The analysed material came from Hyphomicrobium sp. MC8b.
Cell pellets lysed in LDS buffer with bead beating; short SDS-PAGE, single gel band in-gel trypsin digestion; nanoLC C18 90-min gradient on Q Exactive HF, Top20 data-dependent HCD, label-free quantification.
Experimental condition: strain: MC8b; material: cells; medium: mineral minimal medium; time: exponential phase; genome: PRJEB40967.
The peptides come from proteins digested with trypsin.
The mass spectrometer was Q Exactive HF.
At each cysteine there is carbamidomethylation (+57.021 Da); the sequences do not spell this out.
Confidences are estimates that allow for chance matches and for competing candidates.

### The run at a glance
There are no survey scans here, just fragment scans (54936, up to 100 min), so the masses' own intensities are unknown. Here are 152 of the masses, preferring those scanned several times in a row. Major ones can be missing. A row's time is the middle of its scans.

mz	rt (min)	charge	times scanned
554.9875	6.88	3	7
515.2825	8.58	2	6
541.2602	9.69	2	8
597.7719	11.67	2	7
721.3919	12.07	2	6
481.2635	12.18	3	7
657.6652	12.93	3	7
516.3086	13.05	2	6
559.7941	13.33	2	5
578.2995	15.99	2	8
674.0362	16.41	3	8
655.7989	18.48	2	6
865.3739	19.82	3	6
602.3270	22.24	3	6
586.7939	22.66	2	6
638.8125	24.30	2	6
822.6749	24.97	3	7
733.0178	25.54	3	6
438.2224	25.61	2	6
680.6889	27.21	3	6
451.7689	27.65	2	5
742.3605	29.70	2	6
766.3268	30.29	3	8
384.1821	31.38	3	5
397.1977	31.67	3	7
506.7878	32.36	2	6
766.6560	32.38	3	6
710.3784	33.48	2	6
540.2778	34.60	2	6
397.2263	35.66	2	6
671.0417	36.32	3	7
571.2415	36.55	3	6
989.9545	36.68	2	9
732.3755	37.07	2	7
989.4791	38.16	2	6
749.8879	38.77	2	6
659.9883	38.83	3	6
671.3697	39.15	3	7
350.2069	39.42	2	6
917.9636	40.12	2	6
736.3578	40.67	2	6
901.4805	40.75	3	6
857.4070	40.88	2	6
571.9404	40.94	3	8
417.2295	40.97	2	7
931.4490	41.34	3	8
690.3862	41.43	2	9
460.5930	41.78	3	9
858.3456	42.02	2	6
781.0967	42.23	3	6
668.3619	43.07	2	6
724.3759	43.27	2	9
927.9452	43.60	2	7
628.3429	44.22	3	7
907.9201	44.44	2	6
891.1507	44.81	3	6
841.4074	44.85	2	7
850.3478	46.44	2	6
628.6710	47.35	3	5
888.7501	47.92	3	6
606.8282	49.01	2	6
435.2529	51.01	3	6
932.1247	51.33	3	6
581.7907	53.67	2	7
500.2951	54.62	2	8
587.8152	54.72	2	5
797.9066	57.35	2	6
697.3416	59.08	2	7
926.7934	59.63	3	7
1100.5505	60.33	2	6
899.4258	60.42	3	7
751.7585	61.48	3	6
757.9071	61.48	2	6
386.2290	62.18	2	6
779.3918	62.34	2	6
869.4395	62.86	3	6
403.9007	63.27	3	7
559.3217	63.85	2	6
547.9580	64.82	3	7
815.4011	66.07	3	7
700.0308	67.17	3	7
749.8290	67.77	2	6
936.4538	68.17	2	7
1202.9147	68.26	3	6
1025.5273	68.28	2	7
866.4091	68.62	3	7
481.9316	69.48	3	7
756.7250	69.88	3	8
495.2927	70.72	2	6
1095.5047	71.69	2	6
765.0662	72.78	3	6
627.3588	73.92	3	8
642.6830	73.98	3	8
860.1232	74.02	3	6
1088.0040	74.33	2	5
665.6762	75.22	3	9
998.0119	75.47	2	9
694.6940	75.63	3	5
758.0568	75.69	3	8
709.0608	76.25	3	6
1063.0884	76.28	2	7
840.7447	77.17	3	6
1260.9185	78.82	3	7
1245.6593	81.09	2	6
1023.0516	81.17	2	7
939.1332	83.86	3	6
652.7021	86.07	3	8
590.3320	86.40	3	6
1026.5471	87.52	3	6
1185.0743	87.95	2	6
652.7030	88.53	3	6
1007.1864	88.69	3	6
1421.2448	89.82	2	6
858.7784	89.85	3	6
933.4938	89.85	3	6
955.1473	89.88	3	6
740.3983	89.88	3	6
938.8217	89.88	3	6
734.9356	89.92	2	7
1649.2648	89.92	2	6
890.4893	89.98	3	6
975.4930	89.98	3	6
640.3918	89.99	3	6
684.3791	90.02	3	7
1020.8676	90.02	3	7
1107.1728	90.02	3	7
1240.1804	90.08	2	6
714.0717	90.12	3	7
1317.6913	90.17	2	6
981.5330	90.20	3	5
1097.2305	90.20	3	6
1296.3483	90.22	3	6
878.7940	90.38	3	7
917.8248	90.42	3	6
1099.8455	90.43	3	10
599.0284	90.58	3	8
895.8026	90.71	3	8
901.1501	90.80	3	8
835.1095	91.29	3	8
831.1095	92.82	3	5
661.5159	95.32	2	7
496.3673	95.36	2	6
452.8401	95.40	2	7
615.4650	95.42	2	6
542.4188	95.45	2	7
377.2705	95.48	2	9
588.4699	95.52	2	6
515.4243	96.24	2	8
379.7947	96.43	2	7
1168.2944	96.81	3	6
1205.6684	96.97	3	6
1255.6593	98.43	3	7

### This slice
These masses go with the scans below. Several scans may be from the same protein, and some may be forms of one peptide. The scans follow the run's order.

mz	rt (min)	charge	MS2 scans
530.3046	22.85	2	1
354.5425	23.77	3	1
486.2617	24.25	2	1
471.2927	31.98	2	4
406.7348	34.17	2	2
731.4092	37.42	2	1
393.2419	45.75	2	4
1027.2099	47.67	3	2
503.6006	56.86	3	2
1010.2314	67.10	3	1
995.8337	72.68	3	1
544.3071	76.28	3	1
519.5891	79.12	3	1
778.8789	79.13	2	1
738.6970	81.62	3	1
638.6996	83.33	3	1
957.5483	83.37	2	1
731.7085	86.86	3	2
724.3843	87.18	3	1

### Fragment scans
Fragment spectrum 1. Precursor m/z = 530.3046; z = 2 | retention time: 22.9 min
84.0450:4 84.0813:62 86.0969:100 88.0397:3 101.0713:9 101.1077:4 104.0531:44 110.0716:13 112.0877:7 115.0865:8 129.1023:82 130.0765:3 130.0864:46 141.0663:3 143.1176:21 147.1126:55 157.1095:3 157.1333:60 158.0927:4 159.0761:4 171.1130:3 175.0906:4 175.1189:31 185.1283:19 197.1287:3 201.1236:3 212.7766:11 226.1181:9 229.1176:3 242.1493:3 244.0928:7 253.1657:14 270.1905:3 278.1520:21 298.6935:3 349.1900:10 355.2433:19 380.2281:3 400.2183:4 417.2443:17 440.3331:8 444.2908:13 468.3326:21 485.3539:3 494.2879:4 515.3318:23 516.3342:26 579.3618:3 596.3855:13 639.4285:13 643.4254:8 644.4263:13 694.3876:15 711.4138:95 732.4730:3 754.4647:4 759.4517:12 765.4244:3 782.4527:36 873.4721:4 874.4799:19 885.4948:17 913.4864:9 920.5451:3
Match: RVVIQDAMK
Conf.: 0.99
Fragment assignments: [(147.1126, "y1"), (278.1520, "y2"), (349.1900, "y3"), (355.2433, "b3"), (468.3326, "b4"), (596.3855, "b5"), (298.6935, "b5++"), (711.4138, "b6"), (782.4527, "b7"), (913.4864, "b8"), (129.1023, "y1-H2O"), (130.0864, "y1-NH3"), (885.4948, "y8-H2O"), (579.3618, "b5-NH3"), (694.3876, "b6-NH3"), (765.4244, "b7-NH3"), (440.3331, "a4"), (242.1493, "internal IQ"), (244.0928, "internal QD"), (84.0450, "imm Q-NH3"), (84.0813, "imm K-NH3"), (86.0969, "imm L/I"), (88.0397, "imm D"), (101.0713, "imm Q"), (101.1077, "imm K"), (104.0531, "imm M"), (112.0877, "imm R-NH3")]

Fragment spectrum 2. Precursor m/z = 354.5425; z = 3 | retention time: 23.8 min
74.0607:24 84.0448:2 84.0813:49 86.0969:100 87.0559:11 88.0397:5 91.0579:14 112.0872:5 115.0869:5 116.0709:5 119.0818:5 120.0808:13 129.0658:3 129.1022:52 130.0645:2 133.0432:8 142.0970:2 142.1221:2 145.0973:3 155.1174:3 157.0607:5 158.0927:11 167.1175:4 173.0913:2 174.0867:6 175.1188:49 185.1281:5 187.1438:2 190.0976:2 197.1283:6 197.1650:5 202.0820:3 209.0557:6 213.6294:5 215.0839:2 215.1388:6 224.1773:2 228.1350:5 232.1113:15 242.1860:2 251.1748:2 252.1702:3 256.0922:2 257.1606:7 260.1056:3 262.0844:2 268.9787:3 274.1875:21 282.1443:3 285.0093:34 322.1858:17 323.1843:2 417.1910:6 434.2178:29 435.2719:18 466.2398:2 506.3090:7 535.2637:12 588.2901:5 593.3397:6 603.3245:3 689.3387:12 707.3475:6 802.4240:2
Match: IKLTATCVR
Conf.: 0.98
Fragment assignments: [(175.1188, "y1"), (274.1875, "y2"), (434.2178, "y3"), (535.2637, "y4"), (707.3475, "y6"), (242.1860, "b2"), (158.0927, "y1-NH3"), (257.1606, "y2-NH3"), (417.1910, "y3-NH3"), (588.2901, "y5-H2O"), (689.3387, "y6-H2O"), (802.4240, "y7-H2O"), (224.1773, "b2-H2O"), (74.0607, "imm T"), (84.0813, "imm K-NH3"), (86.0969, "imm L/I"), (112.0872, "imm R-NH3"), (133.0432, "imm C(cam)")]

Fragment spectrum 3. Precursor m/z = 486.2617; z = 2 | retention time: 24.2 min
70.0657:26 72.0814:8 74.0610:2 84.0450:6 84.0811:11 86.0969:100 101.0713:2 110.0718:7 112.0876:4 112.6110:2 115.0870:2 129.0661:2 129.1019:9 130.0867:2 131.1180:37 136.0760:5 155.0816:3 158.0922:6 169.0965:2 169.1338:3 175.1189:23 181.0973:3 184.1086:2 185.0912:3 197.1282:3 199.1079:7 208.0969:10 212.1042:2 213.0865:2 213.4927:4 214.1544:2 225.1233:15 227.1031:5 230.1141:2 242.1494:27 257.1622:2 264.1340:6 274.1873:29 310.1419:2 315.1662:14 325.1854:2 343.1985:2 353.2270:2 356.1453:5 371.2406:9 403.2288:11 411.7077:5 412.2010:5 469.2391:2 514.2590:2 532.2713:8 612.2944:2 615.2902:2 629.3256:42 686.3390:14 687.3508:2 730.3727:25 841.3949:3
Match: LQTPEEVR
Conf.: 0.99
Fragment assignments: [(175.1189, "y1"), (274.1873, "y2"), (403.2288, "y3"), (532.2713, "y4"), (629.3256, "y5"), (315.1662, "y5++"), (730.3727, "y6"), (242.1494, "b2"), (343.1985, "b3"), (158.0922, "y1-NH3"), (257.1622, "y2-NH3"), (514.2590, "y4-H2O"), (612.2944, "y5-NH3"), (225.1233, "b2-NH3"), (325.1854, "b3-H2O"), (214.1544, "a2"), (181.0973, "internal TP-H2O"), (199.1079, "internal TP"), (212.1042, "internal QT-H2O"), (227.1031, "internal PE"), (230.1141, "internal QT"), (356.1453, "internal PEE"), (70.0657, "imm P"), (72.0814, "imm V"), (74.0610, "imm T"), (84.0450, "imm E-H2O"), (86.0969, "imm L/I"), (101.0713, "imm Q"), (112.0876, "imm R-NH3")]

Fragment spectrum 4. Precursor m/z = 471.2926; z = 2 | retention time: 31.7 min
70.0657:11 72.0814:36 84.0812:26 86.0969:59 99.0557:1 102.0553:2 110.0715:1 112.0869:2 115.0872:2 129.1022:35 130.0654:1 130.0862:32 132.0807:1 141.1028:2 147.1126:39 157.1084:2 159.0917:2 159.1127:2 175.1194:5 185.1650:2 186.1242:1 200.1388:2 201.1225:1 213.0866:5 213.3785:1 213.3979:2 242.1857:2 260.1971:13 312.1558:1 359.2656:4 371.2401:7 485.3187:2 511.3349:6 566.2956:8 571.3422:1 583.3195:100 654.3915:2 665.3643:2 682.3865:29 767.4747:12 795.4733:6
Match: RTLPDVLK
Conf.: 0.98
Fragment assignments: [(147.1126, "y1"), (260.1971, "y2"), (359.2656, "y3"), (571.3422, "y5"), (371.2401, "b3"), (583.3195, "b5"), (682.3865, "b6"), (795.4733, "b7"), (129.1022, "y1-H2O"), (130.0862, "y1-NH3"), (242.1857, "y2-H2O"), (566.2956, "b5-NH3"), (665.3643, "b6-NH3"), (654.3915, "a6"), (767.4747, "a7"), (213.0866, "internal PD"), (312.1558, "internal PDV"), (70.0657, "imm P"), (72.0814, "imm V"), (84.0812, "imm K-NH3"), (86.0969, "imm L/I"), (112.0869, "imm R-NH3")]

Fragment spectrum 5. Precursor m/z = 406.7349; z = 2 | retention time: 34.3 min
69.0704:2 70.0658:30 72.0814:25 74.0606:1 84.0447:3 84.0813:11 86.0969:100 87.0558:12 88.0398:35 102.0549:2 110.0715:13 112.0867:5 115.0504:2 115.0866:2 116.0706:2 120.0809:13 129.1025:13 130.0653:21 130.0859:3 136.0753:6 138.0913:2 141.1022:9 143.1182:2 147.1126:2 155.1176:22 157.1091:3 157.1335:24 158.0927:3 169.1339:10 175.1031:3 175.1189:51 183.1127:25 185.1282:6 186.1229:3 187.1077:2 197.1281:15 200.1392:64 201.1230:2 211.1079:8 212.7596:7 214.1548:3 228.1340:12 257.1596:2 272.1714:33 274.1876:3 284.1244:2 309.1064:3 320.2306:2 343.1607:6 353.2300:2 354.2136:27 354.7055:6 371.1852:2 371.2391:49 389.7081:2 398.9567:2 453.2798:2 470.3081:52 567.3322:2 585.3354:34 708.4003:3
Match: NLDVPVR
Conf.: 0.99
Fragment assignments: [(175.1189, "y1"), (274.1876, "y2"), (371.2391, "y3"), (470.3081, "y4"), (585.3354, "y5"), (228.1340, "b2"), (343.1607, "b3"), (157.1091, "y1-H2O"), (158.0927, "y1-NH3"), (257.1596, "y2-NH3"), (353.2300, "y3-H2O"), (354.2136, "y3-NH3"), (453.2798, "y4-NH3"), (211.1079, "b2-NH3"), (87.0558, "a1"), (200.1392, "a2"), (169.1339, "internal VP-CO"), (197.1281, "internal VP"), (70.0658, "imm P"), (72.0814, "imm V"), (86.0969, "imm L/I"), (88.0398, "imm D"), (112.0867, "imm R-NH3")]

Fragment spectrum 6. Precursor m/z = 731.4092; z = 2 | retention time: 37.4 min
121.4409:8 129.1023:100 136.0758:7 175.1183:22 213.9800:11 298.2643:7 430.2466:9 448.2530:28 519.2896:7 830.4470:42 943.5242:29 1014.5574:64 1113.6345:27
Match: GYKVAIVGATGNVGR
Conf.: 0.90
Fragment assignments: [(175.1183, "y1"), (830.4470, "y9"), (943.5242, "y10"), (1014.5574, "y11"), (1113.6345, "y12"), (448.2530, "b4"), (519.2896, "b5"), (430.2466, "b4-H2O"), (136.0758, "imm Y")]

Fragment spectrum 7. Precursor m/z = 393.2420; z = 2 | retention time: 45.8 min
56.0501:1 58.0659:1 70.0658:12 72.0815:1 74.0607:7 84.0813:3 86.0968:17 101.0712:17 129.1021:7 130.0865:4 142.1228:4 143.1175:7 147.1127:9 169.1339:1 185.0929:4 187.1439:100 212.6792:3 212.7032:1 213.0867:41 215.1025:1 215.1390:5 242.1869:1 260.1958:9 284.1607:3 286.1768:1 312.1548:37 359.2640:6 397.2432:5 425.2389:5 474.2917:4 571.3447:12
Compared with scan 4, this peptide measures about 156.10 Da lighter. The peaks in common include that scan's y1, y2, y3 and y5. Shifted by that mass: scan 4's b3 to 215.1390 (b2 here).
Match: TLPDVLK
Conf.: 0.99
Fragment assignments: [(147.1127, "y1"), (260.1958, "y2"), (359.2640, "y3"), (474.2917, "y4"), (571.3447, "y5"), (286.1768, "y5++"), (215.1390, "b2"), (129.1021, "y1-H2O"), (130.0865, "y1-NH3"), (242.1869, "y2-H2O"), (74.0607, "a1"), (187.1439, "a2"), (185.0929, "internal PD-CO"), (213.0867, "internal PD"), (215.1025, "internal DV"), (312.1548, "internal PDV"), (425.2389, "internal LPDV"), (70.0658, "imm P"), (72.0815, "imm V"), (84.0813, "imm K-NH3"), (86.0968, "imm L/I")]

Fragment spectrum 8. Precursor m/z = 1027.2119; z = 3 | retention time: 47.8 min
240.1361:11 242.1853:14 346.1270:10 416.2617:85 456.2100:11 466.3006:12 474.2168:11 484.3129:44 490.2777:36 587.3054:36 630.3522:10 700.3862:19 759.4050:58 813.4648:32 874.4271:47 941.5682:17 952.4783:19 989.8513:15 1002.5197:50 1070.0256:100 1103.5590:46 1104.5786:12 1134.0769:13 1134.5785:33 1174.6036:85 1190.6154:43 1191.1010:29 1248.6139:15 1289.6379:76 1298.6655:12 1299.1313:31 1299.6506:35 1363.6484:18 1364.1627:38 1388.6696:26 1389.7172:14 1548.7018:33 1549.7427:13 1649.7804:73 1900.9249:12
Match: unassigned

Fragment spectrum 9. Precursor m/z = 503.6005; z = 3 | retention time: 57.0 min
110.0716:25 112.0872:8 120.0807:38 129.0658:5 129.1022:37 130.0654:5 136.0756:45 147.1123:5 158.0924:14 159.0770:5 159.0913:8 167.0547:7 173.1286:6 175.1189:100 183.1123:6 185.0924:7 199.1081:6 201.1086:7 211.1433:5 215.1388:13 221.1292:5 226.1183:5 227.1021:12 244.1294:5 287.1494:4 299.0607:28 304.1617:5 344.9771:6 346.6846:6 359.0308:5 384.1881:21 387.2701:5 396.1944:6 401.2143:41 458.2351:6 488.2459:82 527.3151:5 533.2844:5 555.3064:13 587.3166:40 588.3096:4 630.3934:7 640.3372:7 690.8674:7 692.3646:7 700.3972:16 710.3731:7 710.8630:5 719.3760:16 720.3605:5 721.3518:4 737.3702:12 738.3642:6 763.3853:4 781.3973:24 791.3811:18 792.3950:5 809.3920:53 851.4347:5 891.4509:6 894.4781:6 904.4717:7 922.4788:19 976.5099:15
Match: AGTFRFELVSPER
Conf.: 0.99
Fragment assignments: [(175.1189, "y1"), (304.1617, "y2"), (401.2143, "y3"), (201.1086, "y3++"), (488.2459, "y4"), (587.3166, "y5"), (700.3972, "y6"), (976.5099, "y8"), (640.3372, "y10++"), (690.8674, "y11++"), (719.3760, "y12++"), (129.0658, "b2"), (533.2844, "b5"), (809.3920, "b7"), (922.4788, "b8"), (158.0924, "y1-NH3"), (384.1881, "y3-NH3"), (710.3731, "y12-H2O++"), (710.8630, "y12-NH3++"), (791.3811, "b7-H2O"), (396.1944, "b7-H2O++"), (904.4717, "b8-H2O"), (781.3973, "a7"), (894.4781, "a8"), (159.0770, "internal GT"), (185.0924, "internal SP"), (199.1081, "internal PE-CO"), (227.1021, "internal PE"), (112.0872, "imm R-NH3"), (120.0807, "imm F")]

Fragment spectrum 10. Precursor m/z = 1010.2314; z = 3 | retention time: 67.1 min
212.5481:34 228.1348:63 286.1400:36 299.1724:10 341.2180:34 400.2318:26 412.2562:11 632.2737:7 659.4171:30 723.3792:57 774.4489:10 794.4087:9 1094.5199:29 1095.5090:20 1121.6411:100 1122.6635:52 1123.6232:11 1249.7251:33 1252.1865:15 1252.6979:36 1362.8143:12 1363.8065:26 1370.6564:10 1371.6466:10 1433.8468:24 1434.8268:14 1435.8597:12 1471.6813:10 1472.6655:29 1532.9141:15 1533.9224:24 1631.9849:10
Match: unknown

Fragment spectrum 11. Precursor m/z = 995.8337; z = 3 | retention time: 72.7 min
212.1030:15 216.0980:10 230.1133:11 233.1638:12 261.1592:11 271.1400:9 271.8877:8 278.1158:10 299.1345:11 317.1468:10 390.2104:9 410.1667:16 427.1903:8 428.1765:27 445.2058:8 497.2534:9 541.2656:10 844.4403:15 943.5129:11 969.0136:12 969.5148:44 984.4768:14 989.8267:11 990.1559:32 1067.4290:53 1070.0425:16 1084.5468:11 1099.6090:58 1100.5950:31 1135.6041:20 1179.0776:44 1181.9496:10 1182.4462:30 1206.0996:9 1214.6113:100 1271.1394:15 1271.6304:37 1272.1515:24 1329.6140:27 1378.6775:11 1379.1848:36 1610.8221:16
Match: QTSQIASMSDVARPAIDD[Methyl]GTVFAIGHAGR
Conf.: 0.25
Alternative assignments: QTSQIASMSDVARPAID[Methyl]DGTVFAIGHAGR (0.10)
The fragments leave the site open.
Fragment assignments (first sequence): [(497.2534, "y5"), (1214.6113, "y12"), (1610.8221, "y16"), (969.0136, "y19++"), (1070.0425, "y21++"), (1179.0776, "y23++"), (1271.1394, "y25++"), (1378.6775, "y27++"), (230.1133, "b2"), (317.1468, "b3"), (445.2058, "b4"), (1206.0996, "y24-NH3++"), (212.1030, "b2-H2O"), (299.1345, "b3-H2O"), (427.1903, "b4-H2O"), (428.1765, "b4-NH3"), (541.2656, "b5-NH3"), (989.8267, "parent-H2O+++"), (990.1559, "parent-NH3+++"), (216.0980, "internal SQ"), (1271.6304, "y25++ iso1"), (1379.1848, "y27++ iso1")]

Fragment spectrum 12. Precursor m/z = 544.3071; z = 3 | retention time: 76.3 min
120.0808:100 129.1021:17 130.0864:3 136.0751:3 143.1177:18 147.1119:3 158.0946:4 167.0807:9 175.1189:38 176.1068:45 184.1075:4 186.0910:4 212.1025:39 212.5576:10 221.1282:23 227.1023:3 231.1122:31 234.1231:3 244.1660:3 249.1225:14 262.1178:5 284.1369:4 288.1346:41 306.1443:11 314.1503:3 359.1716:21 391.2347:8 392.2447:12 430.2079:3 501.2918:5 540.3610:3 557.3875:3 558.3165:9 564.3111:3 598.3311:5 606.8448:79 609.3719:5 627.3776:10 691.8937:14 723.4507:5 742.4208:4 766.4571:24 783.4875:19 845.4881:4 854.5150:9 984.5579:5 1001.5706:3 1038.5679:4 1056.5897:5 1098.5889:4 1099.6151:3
Match: FTGIPNFAPELLRR
Conf.: 0.99
Fragment assignments: [(175.1189, "y1"), (557.3875, "y4"), (783.4875, "y6"), (392.2447, "y6++"), (854.5150, "y7"), (501.2918, "y8++"), (558.3165, "y9++"), (606.8448, "y10++"), (691.8937, "y12++"), (742.4208, "y13++"), (249.1225, "b2"), (306.1443, "b3"), (158.0946, "y1-NH3"), (540.3610, "y4-NH3"), (766.4571, "y6-NH3"), (984.5579, "y8-NH3"), (1098.5889, "y9-NH3"), (598.3311, "y10-NH3++"), (231.1122, "b2-H2O"), (288.1346, "b3-H2O"), (221.1282, "a2"), (184.1075, "internal PN-CO"), (212.1025, "internal PN"), (227.1023, "internal PE"), (234.1231, "internal NF-CO"), (262.1178, "internal NF"), (359.1716, "internal PNF"), (430.2079, "internal PNFA"), (609.3719, "internal PELLR"), (120.0808, "imm F")]

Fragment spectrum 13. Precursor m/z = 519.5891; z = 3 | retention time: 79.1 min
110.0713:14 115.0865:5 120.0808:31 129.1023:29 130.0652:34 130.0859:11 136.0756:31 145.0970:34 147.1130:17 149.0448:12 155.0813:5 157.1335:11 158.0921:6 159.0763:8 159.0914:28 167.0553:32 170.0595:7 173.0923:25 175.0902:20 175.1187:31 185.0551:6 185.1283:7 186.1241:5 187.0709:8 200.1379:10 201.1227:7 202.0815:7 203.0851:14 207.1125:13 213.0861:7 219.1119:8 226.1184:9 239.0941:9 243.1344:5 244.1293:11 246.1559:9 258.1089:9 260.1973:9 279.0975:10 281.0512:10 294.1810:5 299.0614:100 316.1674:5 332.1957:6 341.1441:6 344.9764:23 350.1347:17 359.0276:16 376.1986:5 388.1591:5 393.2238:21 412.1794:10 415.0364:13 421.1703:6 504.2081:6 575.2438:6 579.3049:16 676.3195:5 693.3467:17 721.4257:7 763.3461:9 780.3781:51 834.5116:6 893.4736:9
Match: TAAYDAAISNWFAR
Conf.: 0.99
Fragment assignments: [(175.1187, "y1"), (246.1559, "y2"), (393.2238, "y3"), (579.3049, "y4"), (693.3467, "y5"), (780.3781, "y6"), (173.0923, "b2"), (244.1293, "b3"), (158.0921, "y1-NH3"), (376.1986, "y3-NH3"), (676.3195, "y5-NH3"), (763.3461, "y6-NH3"), (155.0813, "b2-H2O"), (226.1184, "b3-H2O"), (504.2081, "b5-H2O"), (575.2438, "b6-H2O"), (145.0970, "a2"), (258.1089, "internal DAA"), (350.1347, "internal AYD"), (388.1591, "internal SNW"), (421.1703, "internal AAYD"), (120.0808, "imm F"), (136.0756, "imm Y"), (159.0914, "imm W")]

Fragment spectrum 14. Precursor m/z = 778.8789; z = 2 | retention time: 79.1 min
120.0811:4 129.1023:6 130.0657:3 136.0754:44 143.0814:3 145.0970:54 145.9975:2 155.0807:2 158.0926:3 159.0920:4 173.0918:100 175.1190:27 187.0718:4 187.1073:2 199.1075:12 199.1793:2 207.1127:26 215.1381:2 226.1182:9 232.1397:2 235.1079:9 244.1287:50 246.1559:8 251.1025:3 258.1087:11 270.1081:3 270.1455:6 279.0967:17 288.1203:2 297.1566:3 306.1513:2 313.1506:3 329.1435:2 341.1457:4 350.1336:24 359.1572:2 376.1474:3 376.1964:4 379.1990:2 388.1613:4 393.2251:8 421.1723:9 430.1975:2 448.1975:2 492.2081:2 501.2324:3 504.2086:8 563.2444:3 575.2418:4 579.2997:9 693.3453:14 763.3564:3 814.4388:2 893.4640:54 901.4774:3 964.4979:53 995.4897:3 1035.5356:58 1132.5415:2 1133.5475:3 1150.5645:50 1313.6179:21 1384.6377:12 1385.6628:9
The same neutral mass as scan 13, in a different charge state and at about the same time. The peaks in common include scan 13's b2, b3, y1, y2, y3, y4 and y5.
Match: TAAYDAAISNWFAR
Conf.: 0.99
Fragment assignments: [(175.1190, "y1"), (246.1559, "y2"), (393.2251, "y3"), (579.2997, "y4"), (693.3453, "y5"), (893.4640, "y7"), (964.4979, "y8"), (1035.5356, "y9"), (1150.5645, "y10"), (1313.6179, "y11"), (173.0918, "b2"), (244.1287, "b3"), (158.0926, "y1-NH3"), (376.1964, "y3-NH3"), (763.3564, "y6-NH3"), (1132.5415, "y10-H2O"), (1133.5475, "y10-NH3"), (155.0807, "b2-H2O"), (226.1182, "b3-H2O"), (504.2086, "b5-H2O"), (575.2418, "b6-H2O"), (145.0970, "a2"), (143.0814, "internal AA"), (187.0718, "internal DA"), (207.1127, "internal AY-CO"), (235.1079, "internal AY"), (251.1025, "internal YD-CO"), (258.1087, "internal DAA"), (279.0967, "internal YD"), (350.1336, "internal AYD"), (388.1613, "internal SNW"), (421.1723, "internal AAYD"), (448.1975, "internal NWF"), (120.0811, "imm F"), (136.0754, "imm Y"), (159.0920, "imm W")]

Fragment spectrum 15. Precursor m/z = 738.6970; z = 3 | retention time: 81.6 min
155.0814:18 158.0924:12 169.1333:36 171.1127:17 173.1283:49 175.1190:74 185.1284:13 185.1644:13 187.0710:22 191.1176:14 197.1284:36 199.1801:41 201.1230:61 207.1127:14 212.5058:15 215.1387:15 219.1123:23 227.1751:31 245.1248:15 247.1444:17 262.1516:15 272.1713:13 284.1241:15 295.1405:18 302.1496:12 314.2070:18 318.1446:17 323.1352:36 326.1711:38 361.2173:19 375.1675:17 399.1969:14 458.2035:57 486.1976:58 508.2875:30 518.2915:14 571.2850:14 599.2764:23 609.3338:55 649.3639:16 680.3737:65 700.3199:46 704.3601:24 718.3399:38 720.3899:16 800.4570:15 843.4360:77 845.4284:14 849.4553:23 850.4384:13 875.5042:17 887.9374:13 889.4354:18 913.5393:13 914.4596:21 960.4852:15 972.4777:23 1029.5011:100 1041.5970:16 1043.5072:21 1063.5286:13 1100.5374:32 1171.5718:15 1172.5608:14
Match: EPGGYITPVEAAGEFSTFVSR
Conf.: 0.99
Fragment assignments: [(175.1190, "y1"), (262.1516, "y2"), (361.2173, "y3"), (508.2875, "y4"), (609.3338, "y5"), (843.4360, "y7"), (972.4777, "y8"), (1029.5011, "y9"), (1100.5374, "y10"), (1171.5718, "y11"), (284.1241, "b3"), (718.3399, "b7"), (914.4596, "b9"), (1043.5072, "b10"), (158.0924, "y1-NH3"), (245.1248, "y2-NH3"), (323.1352, "b4-H2O"), (486.1976, "b5-H2O"), (599.2764, "b6-H2O"), (155.0814, "internal PG"), (169.1333, "internal PV-CO"), (187.0710, "internal GE"), (197.1284, "internal PV"), (215.1387, "internal IT"), (247.1444, "internal FV"), (326.1711, "internal PVE"), (375.1675, "internal PGGY")]

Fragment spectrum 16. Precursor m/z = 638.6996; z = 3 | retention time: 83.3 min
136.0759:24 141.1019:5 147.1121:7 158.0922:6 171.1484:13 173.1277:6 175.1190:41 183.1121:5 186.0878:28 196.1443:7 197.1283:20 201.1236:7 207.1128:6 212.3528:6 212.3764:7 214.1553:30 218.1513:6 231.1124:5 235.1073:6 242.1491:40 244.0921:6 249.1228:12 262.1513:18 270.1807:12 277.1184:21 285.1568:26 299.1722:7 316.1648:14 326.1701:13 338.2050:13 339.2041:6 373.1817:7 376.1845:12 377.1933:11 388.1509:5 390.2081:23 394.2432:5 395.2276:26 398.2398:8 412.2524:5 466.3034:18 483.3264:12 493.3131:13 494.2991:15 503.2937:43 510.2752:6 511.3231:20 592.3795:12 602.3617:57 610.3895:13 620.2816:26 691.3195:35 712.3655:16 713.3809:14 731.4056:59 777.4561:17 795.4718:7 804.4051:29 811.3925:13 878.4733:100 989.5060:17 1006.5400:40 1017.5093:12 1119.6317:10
Match: QILGVVGQLQFEVLQSR
Conf.: 0.99
Fragment assignments: [(175.1190, "y1"), (262.1513, "y2"), (390.2081, "y3"), (503.2937, "y4"), (602.3617, "y5"), (731.4056, "y6"), (878.4733, "y7"), (1006.5400, "y8"), (242.1491, "b2"), (412.2524, "b4"), (511.3231, "b5"), (610.3895, "b6"), (795.4718, "b8"), (158.0922, "y1-NH3"), (373.1817, "y3-NH3"), (989.5060, "y8-NH3"), (338.2050, "b3-NH3"), (394.2432, "b4-H2O"), (395.2276, "b4-NH3"), (493.3131, "b5-H2O"), (494.2991, "b5-NH3"), (592.3795, "b6-H2O"), (777.4561, "b8-H2O"), (214.1553, "a2"), (483.3264, "a5"), (186.0878, "internal GQ"), (249.1228, "internal FE-CO"), (270.1807, "internal LGV"), (277.1184, "internal FE"), (285.1568, "internal VGQ"), (299.1722, "internal GQL"), (376.1845, "internal FEV"), (398.2398, "internal VGQL")]

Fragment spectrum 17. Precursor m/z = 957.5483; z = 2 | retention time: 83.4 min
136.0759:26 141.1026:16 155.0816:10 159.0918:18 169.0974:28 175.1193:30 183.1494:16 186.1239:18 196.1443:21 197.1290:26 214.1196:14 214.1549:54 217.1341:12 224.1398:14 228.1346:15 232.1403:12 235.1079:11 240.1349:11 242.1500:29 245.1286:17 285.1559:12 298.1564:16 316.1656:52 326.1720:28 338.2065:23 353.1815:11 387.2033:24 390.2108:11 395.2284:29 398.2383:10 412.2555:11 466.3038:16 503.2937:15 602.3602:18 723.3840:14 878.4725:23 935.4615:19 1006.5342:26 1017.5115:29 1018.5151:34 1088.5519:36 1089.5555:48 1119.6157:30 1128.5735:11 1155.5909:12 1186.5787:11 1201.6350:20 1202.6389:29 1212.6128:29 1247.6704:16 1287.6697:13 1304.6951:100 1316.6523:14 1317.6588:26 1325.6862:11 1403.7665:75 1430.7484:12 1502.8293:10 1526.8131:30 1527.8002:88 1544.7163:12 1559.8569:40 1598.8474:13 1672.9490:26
The same neutral mass as scan 16, at another charge and at about the same time. Shared peaks include scan 16's b2, b4, y1, y3, y4, y5, y7 and y8.
Match: QILGVVGQLQFEVLQSR
Conf.: 0.99
Fragment assignments: [(175.1193, "y1"), (390.2108, "y3"), (503.2937, "y4"), (602.3602, "y5"), (878.4725, "y7"), (1006.5342, "y8"), (1119.6157, "y9"), (1247.6704, "y10"), (1304.6951, "y11"), (1403.7665, "y12"), (1502.8293, "y13"), (1559.8569, "y14"), (1672.9490, "y15"), (242.1500, "b2"), (412.2555, "b4"), (1287.6697, "y11-NH3"), (224.1398, "b2-H2O"), (338.2065, "b3-NH3"), (395.2284, "b4-NH3"), (214.1549, "a2"), (285.1559, "internal VGQ"), (398.2383, "internal VGQL")]

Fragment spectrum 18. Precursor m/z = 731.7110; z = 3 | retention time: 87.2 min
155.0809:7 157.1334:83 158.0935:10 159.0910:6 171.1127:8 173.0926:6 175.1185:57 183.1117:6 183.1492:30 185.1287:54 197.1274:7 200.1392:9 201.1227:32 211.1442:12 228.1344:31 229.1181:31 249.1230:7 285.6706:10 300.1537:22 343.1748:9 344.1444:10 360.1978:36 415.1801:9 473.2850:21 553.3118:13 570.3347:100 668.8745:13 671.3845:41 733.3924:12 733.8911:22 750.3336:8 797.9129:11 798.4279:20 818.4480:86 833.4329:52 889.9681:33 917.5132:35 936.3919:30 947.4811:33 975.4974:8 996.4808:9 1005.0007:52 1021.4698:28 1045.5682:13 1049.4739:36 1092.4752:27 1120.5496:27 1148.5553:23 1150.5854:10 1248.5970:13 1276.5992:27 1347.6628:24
Match: ALDDLAEEGIVQVFTPIAGGR plus a sodium ion in place of a proton (+21.982 Da), site not determined
Conf.: 0.90
Fragment assignments: [(175.1185, "y1"), (360.1978, "y4"), (473.2850, "y5"), (570.3347, "y6"), (285.6706, "y6++"), (671.3845, "y7"), (818.4480, "y8"), (917.5132, "y9"), (1045.5682, "y10"), (733.3924, "y14++"), (797.9129, "y15++"), (833.4329, "y16++"), (889.9681, "y17++"), (947.4811, "y18++"), (1005.0007, "y19++"), (185.1287, "b2"), (300.1537, "b3"), (415.1801, "b4"), (936.3919, "b9"), (1049.4739, "b10"), (1148.5553, "b11"), (1276.5992, "b12"), (158.0935, "y1-NH3"), (343.1748, "y4-NH3"), (553.3118, "y6-NH3"), (996.4808, "y19-NH3++"), (157.1334, "a2"), (1120.5496, "a11"), (1248.5970, "a12"), (171.1127, "internal GI"), (183.1492, "internal PI-CO"), (200.1392, "internal VQ-CO"), (201.1227, "internal LD-CO"), (211.1442, "internal PI"), (228.1344, "internal VQ"), (229.1181, "internal LD"), (249.1230, "internal FT"), (344.1444, "internal LDD"), (733.8911, "y14++ iso1")]

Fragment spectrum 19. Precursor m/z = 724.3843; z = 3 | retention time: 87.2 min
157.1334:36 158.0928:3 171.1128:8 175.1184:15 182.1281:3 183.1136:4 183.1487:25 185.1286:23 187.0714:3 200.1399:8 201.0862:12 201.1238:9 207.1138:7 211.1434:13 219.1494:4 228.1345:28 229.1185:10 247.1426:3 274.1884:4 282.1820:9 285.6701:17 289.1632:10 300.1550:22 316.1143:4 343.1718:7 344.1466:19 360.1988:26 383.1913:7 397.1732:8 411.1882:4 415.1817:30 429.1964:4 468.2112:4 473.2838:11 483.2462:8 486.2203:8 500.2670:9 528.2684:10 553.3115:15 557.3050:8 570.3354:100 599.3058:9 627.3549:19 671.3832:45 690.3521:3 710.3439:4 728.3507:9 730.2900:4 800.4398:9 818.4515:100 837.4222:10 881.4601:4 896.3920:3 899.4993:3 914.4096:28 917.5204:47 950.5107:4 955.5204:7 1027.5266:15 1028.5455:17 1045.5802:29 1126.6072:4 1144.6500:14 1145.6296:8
Relative to scan 18, the neutral mass is about 21.98 Da lighter. Shared peaks include that scan's y4, y5, y6, y6++, y7, y8, y9 and y10. Moved by the same mass: scan 18's b9 to 914.4096.
Match: ALDDLAEEGIVQVFTPIAGGR
Conf.: 0.99
Fragment assignments: [(175.1184, "y1"), (289.1632, "y3"), (360.1988, "y4"), (473.2838, "y5"), (570.3354, "y6"), (285.6701, "y6++"), (671.3832, "y7"), (818.4515, "y8"), (917.5204, "y9"), (1045.5802, "y10"), (1144.6500, "y11"), (185.1286, "b2"), (300.1550, "b3"), (415.1817, "b4"), (528.2684, "b5"), (599.3058, "b6"), (728.3507, "b7"), (914.4096, "b9"), (158.0928, "y1-NH3"), (343.1718, "y4-NH3"), (553.3115, "y6-NH3"), (800.4398, "y8-H2O"), (1028.5455, "y10-NH3"), (397.1732, "b4-H2O"), (896.3920, "b9-H2O"), (157.1334, "a2"), (171.1128, "internal GI"), (183.1487, "internal PI-CO"), (187.0714, "internal EG"), (200.1399, "internal VQ-CO"), (201.0862, "internal AE"), (201.1238, "internal LD-CO"), (211.1434, "internal PI"), (219.1494, "internal VF-CO"), (228.1345, "internal VQ"), (229.1185, "internal LD"), (247.1426, "internal VF"), (282.1820, "internal PIA"), (316.1143, "internal EEG"), (344.1466, "internal LDD"), (429.1964, "internal DLAE")]

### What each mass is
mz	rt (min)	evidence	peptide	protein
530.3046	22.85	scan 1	RVVIQDAMK	prfC
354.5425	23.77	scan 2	IKLTATCVR	asd
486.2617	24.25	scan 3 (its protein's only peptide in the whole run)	LQTPEEVR	Uncharacterized protein (A0A1I7NTC2) (rests on one peptide)
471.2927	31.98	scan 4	RTLPDVLK	Vitamin B12 transporter (A0A1I7N613)
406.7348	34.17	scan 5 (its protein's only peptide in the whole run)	NLDVPVR	Outer membrane protein assembly factor BamB, contains PQQ-like beta-propeller repeat (A0A1I7NJJ8) (rests on one peptide)
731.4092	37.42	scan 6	GYKVAIVGATGNVGR	asd
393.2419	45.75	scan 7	TLPDVLK	Vitamin B12 transporter (A0A1I7N613)
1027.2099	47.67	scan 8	unknown	-
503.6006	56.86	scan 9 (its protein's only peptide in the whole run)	AGTFRFELVSPER	atpC (rests on one peptide)
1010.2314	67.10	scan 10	unknown	-
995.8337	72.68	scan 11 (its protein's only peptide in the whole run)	QTSQIASMSDVARPAIDD[Methyl]GTVFAIGHAGR (only a guess)	Outer membrane protein assembly factor BamB, contains PQQ-like beta-propeller repeat (A0A1I7NJJ8), if the peptide is right (rests on one peptide)
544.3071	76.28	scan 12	FTGIPNFAPELLRR	prfC
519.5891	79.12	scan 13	TAAYDAAISNWFAR	purH
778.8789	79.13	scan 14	TAAYDAAISNWFAR	purH
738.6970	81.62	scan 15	EPGGYITPVEAAGEFSTFVSR	asd
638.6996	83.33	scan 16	QILGVVGQLQFEVLQSR	prfC
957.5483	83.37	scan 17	QILGVVGQLQFEVLQSR	prfC
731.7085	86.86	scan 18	ALDDLAEEGIVQVFTPIAGGR with a sodium ion in place of a proton (+21.982 Da) (unlocalised)	prfC
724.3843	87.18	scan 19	ALDDLAEEGIVQVFTPIAGGR	prfC

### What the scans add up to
- Scans 1, 12, 16, 17, 18 and 19: 4 peptides of Peptide chain release factor 3 (prfC, A0A1I7NT30, Hyphomicrobium facile). These scans cover residues 396-417 and 424-461 of its 540 residues.
- Scans 2, 6 and 15: 3 peptides of Aspartate-semialdehyde dehydrogenase (asd, A0A1I7NST7, Hyphomicrobium facile). These scans cover residues 2-16, 228-236 and 277-297 of its 342 residues.
- Scans 4 and 7: 2 peptides of Vitamin B12 transporter (SAMN04488557_1411, A0A1I7N613, Hyphomicrobium facile). These scans cover residues 116-123 of its 679 residues.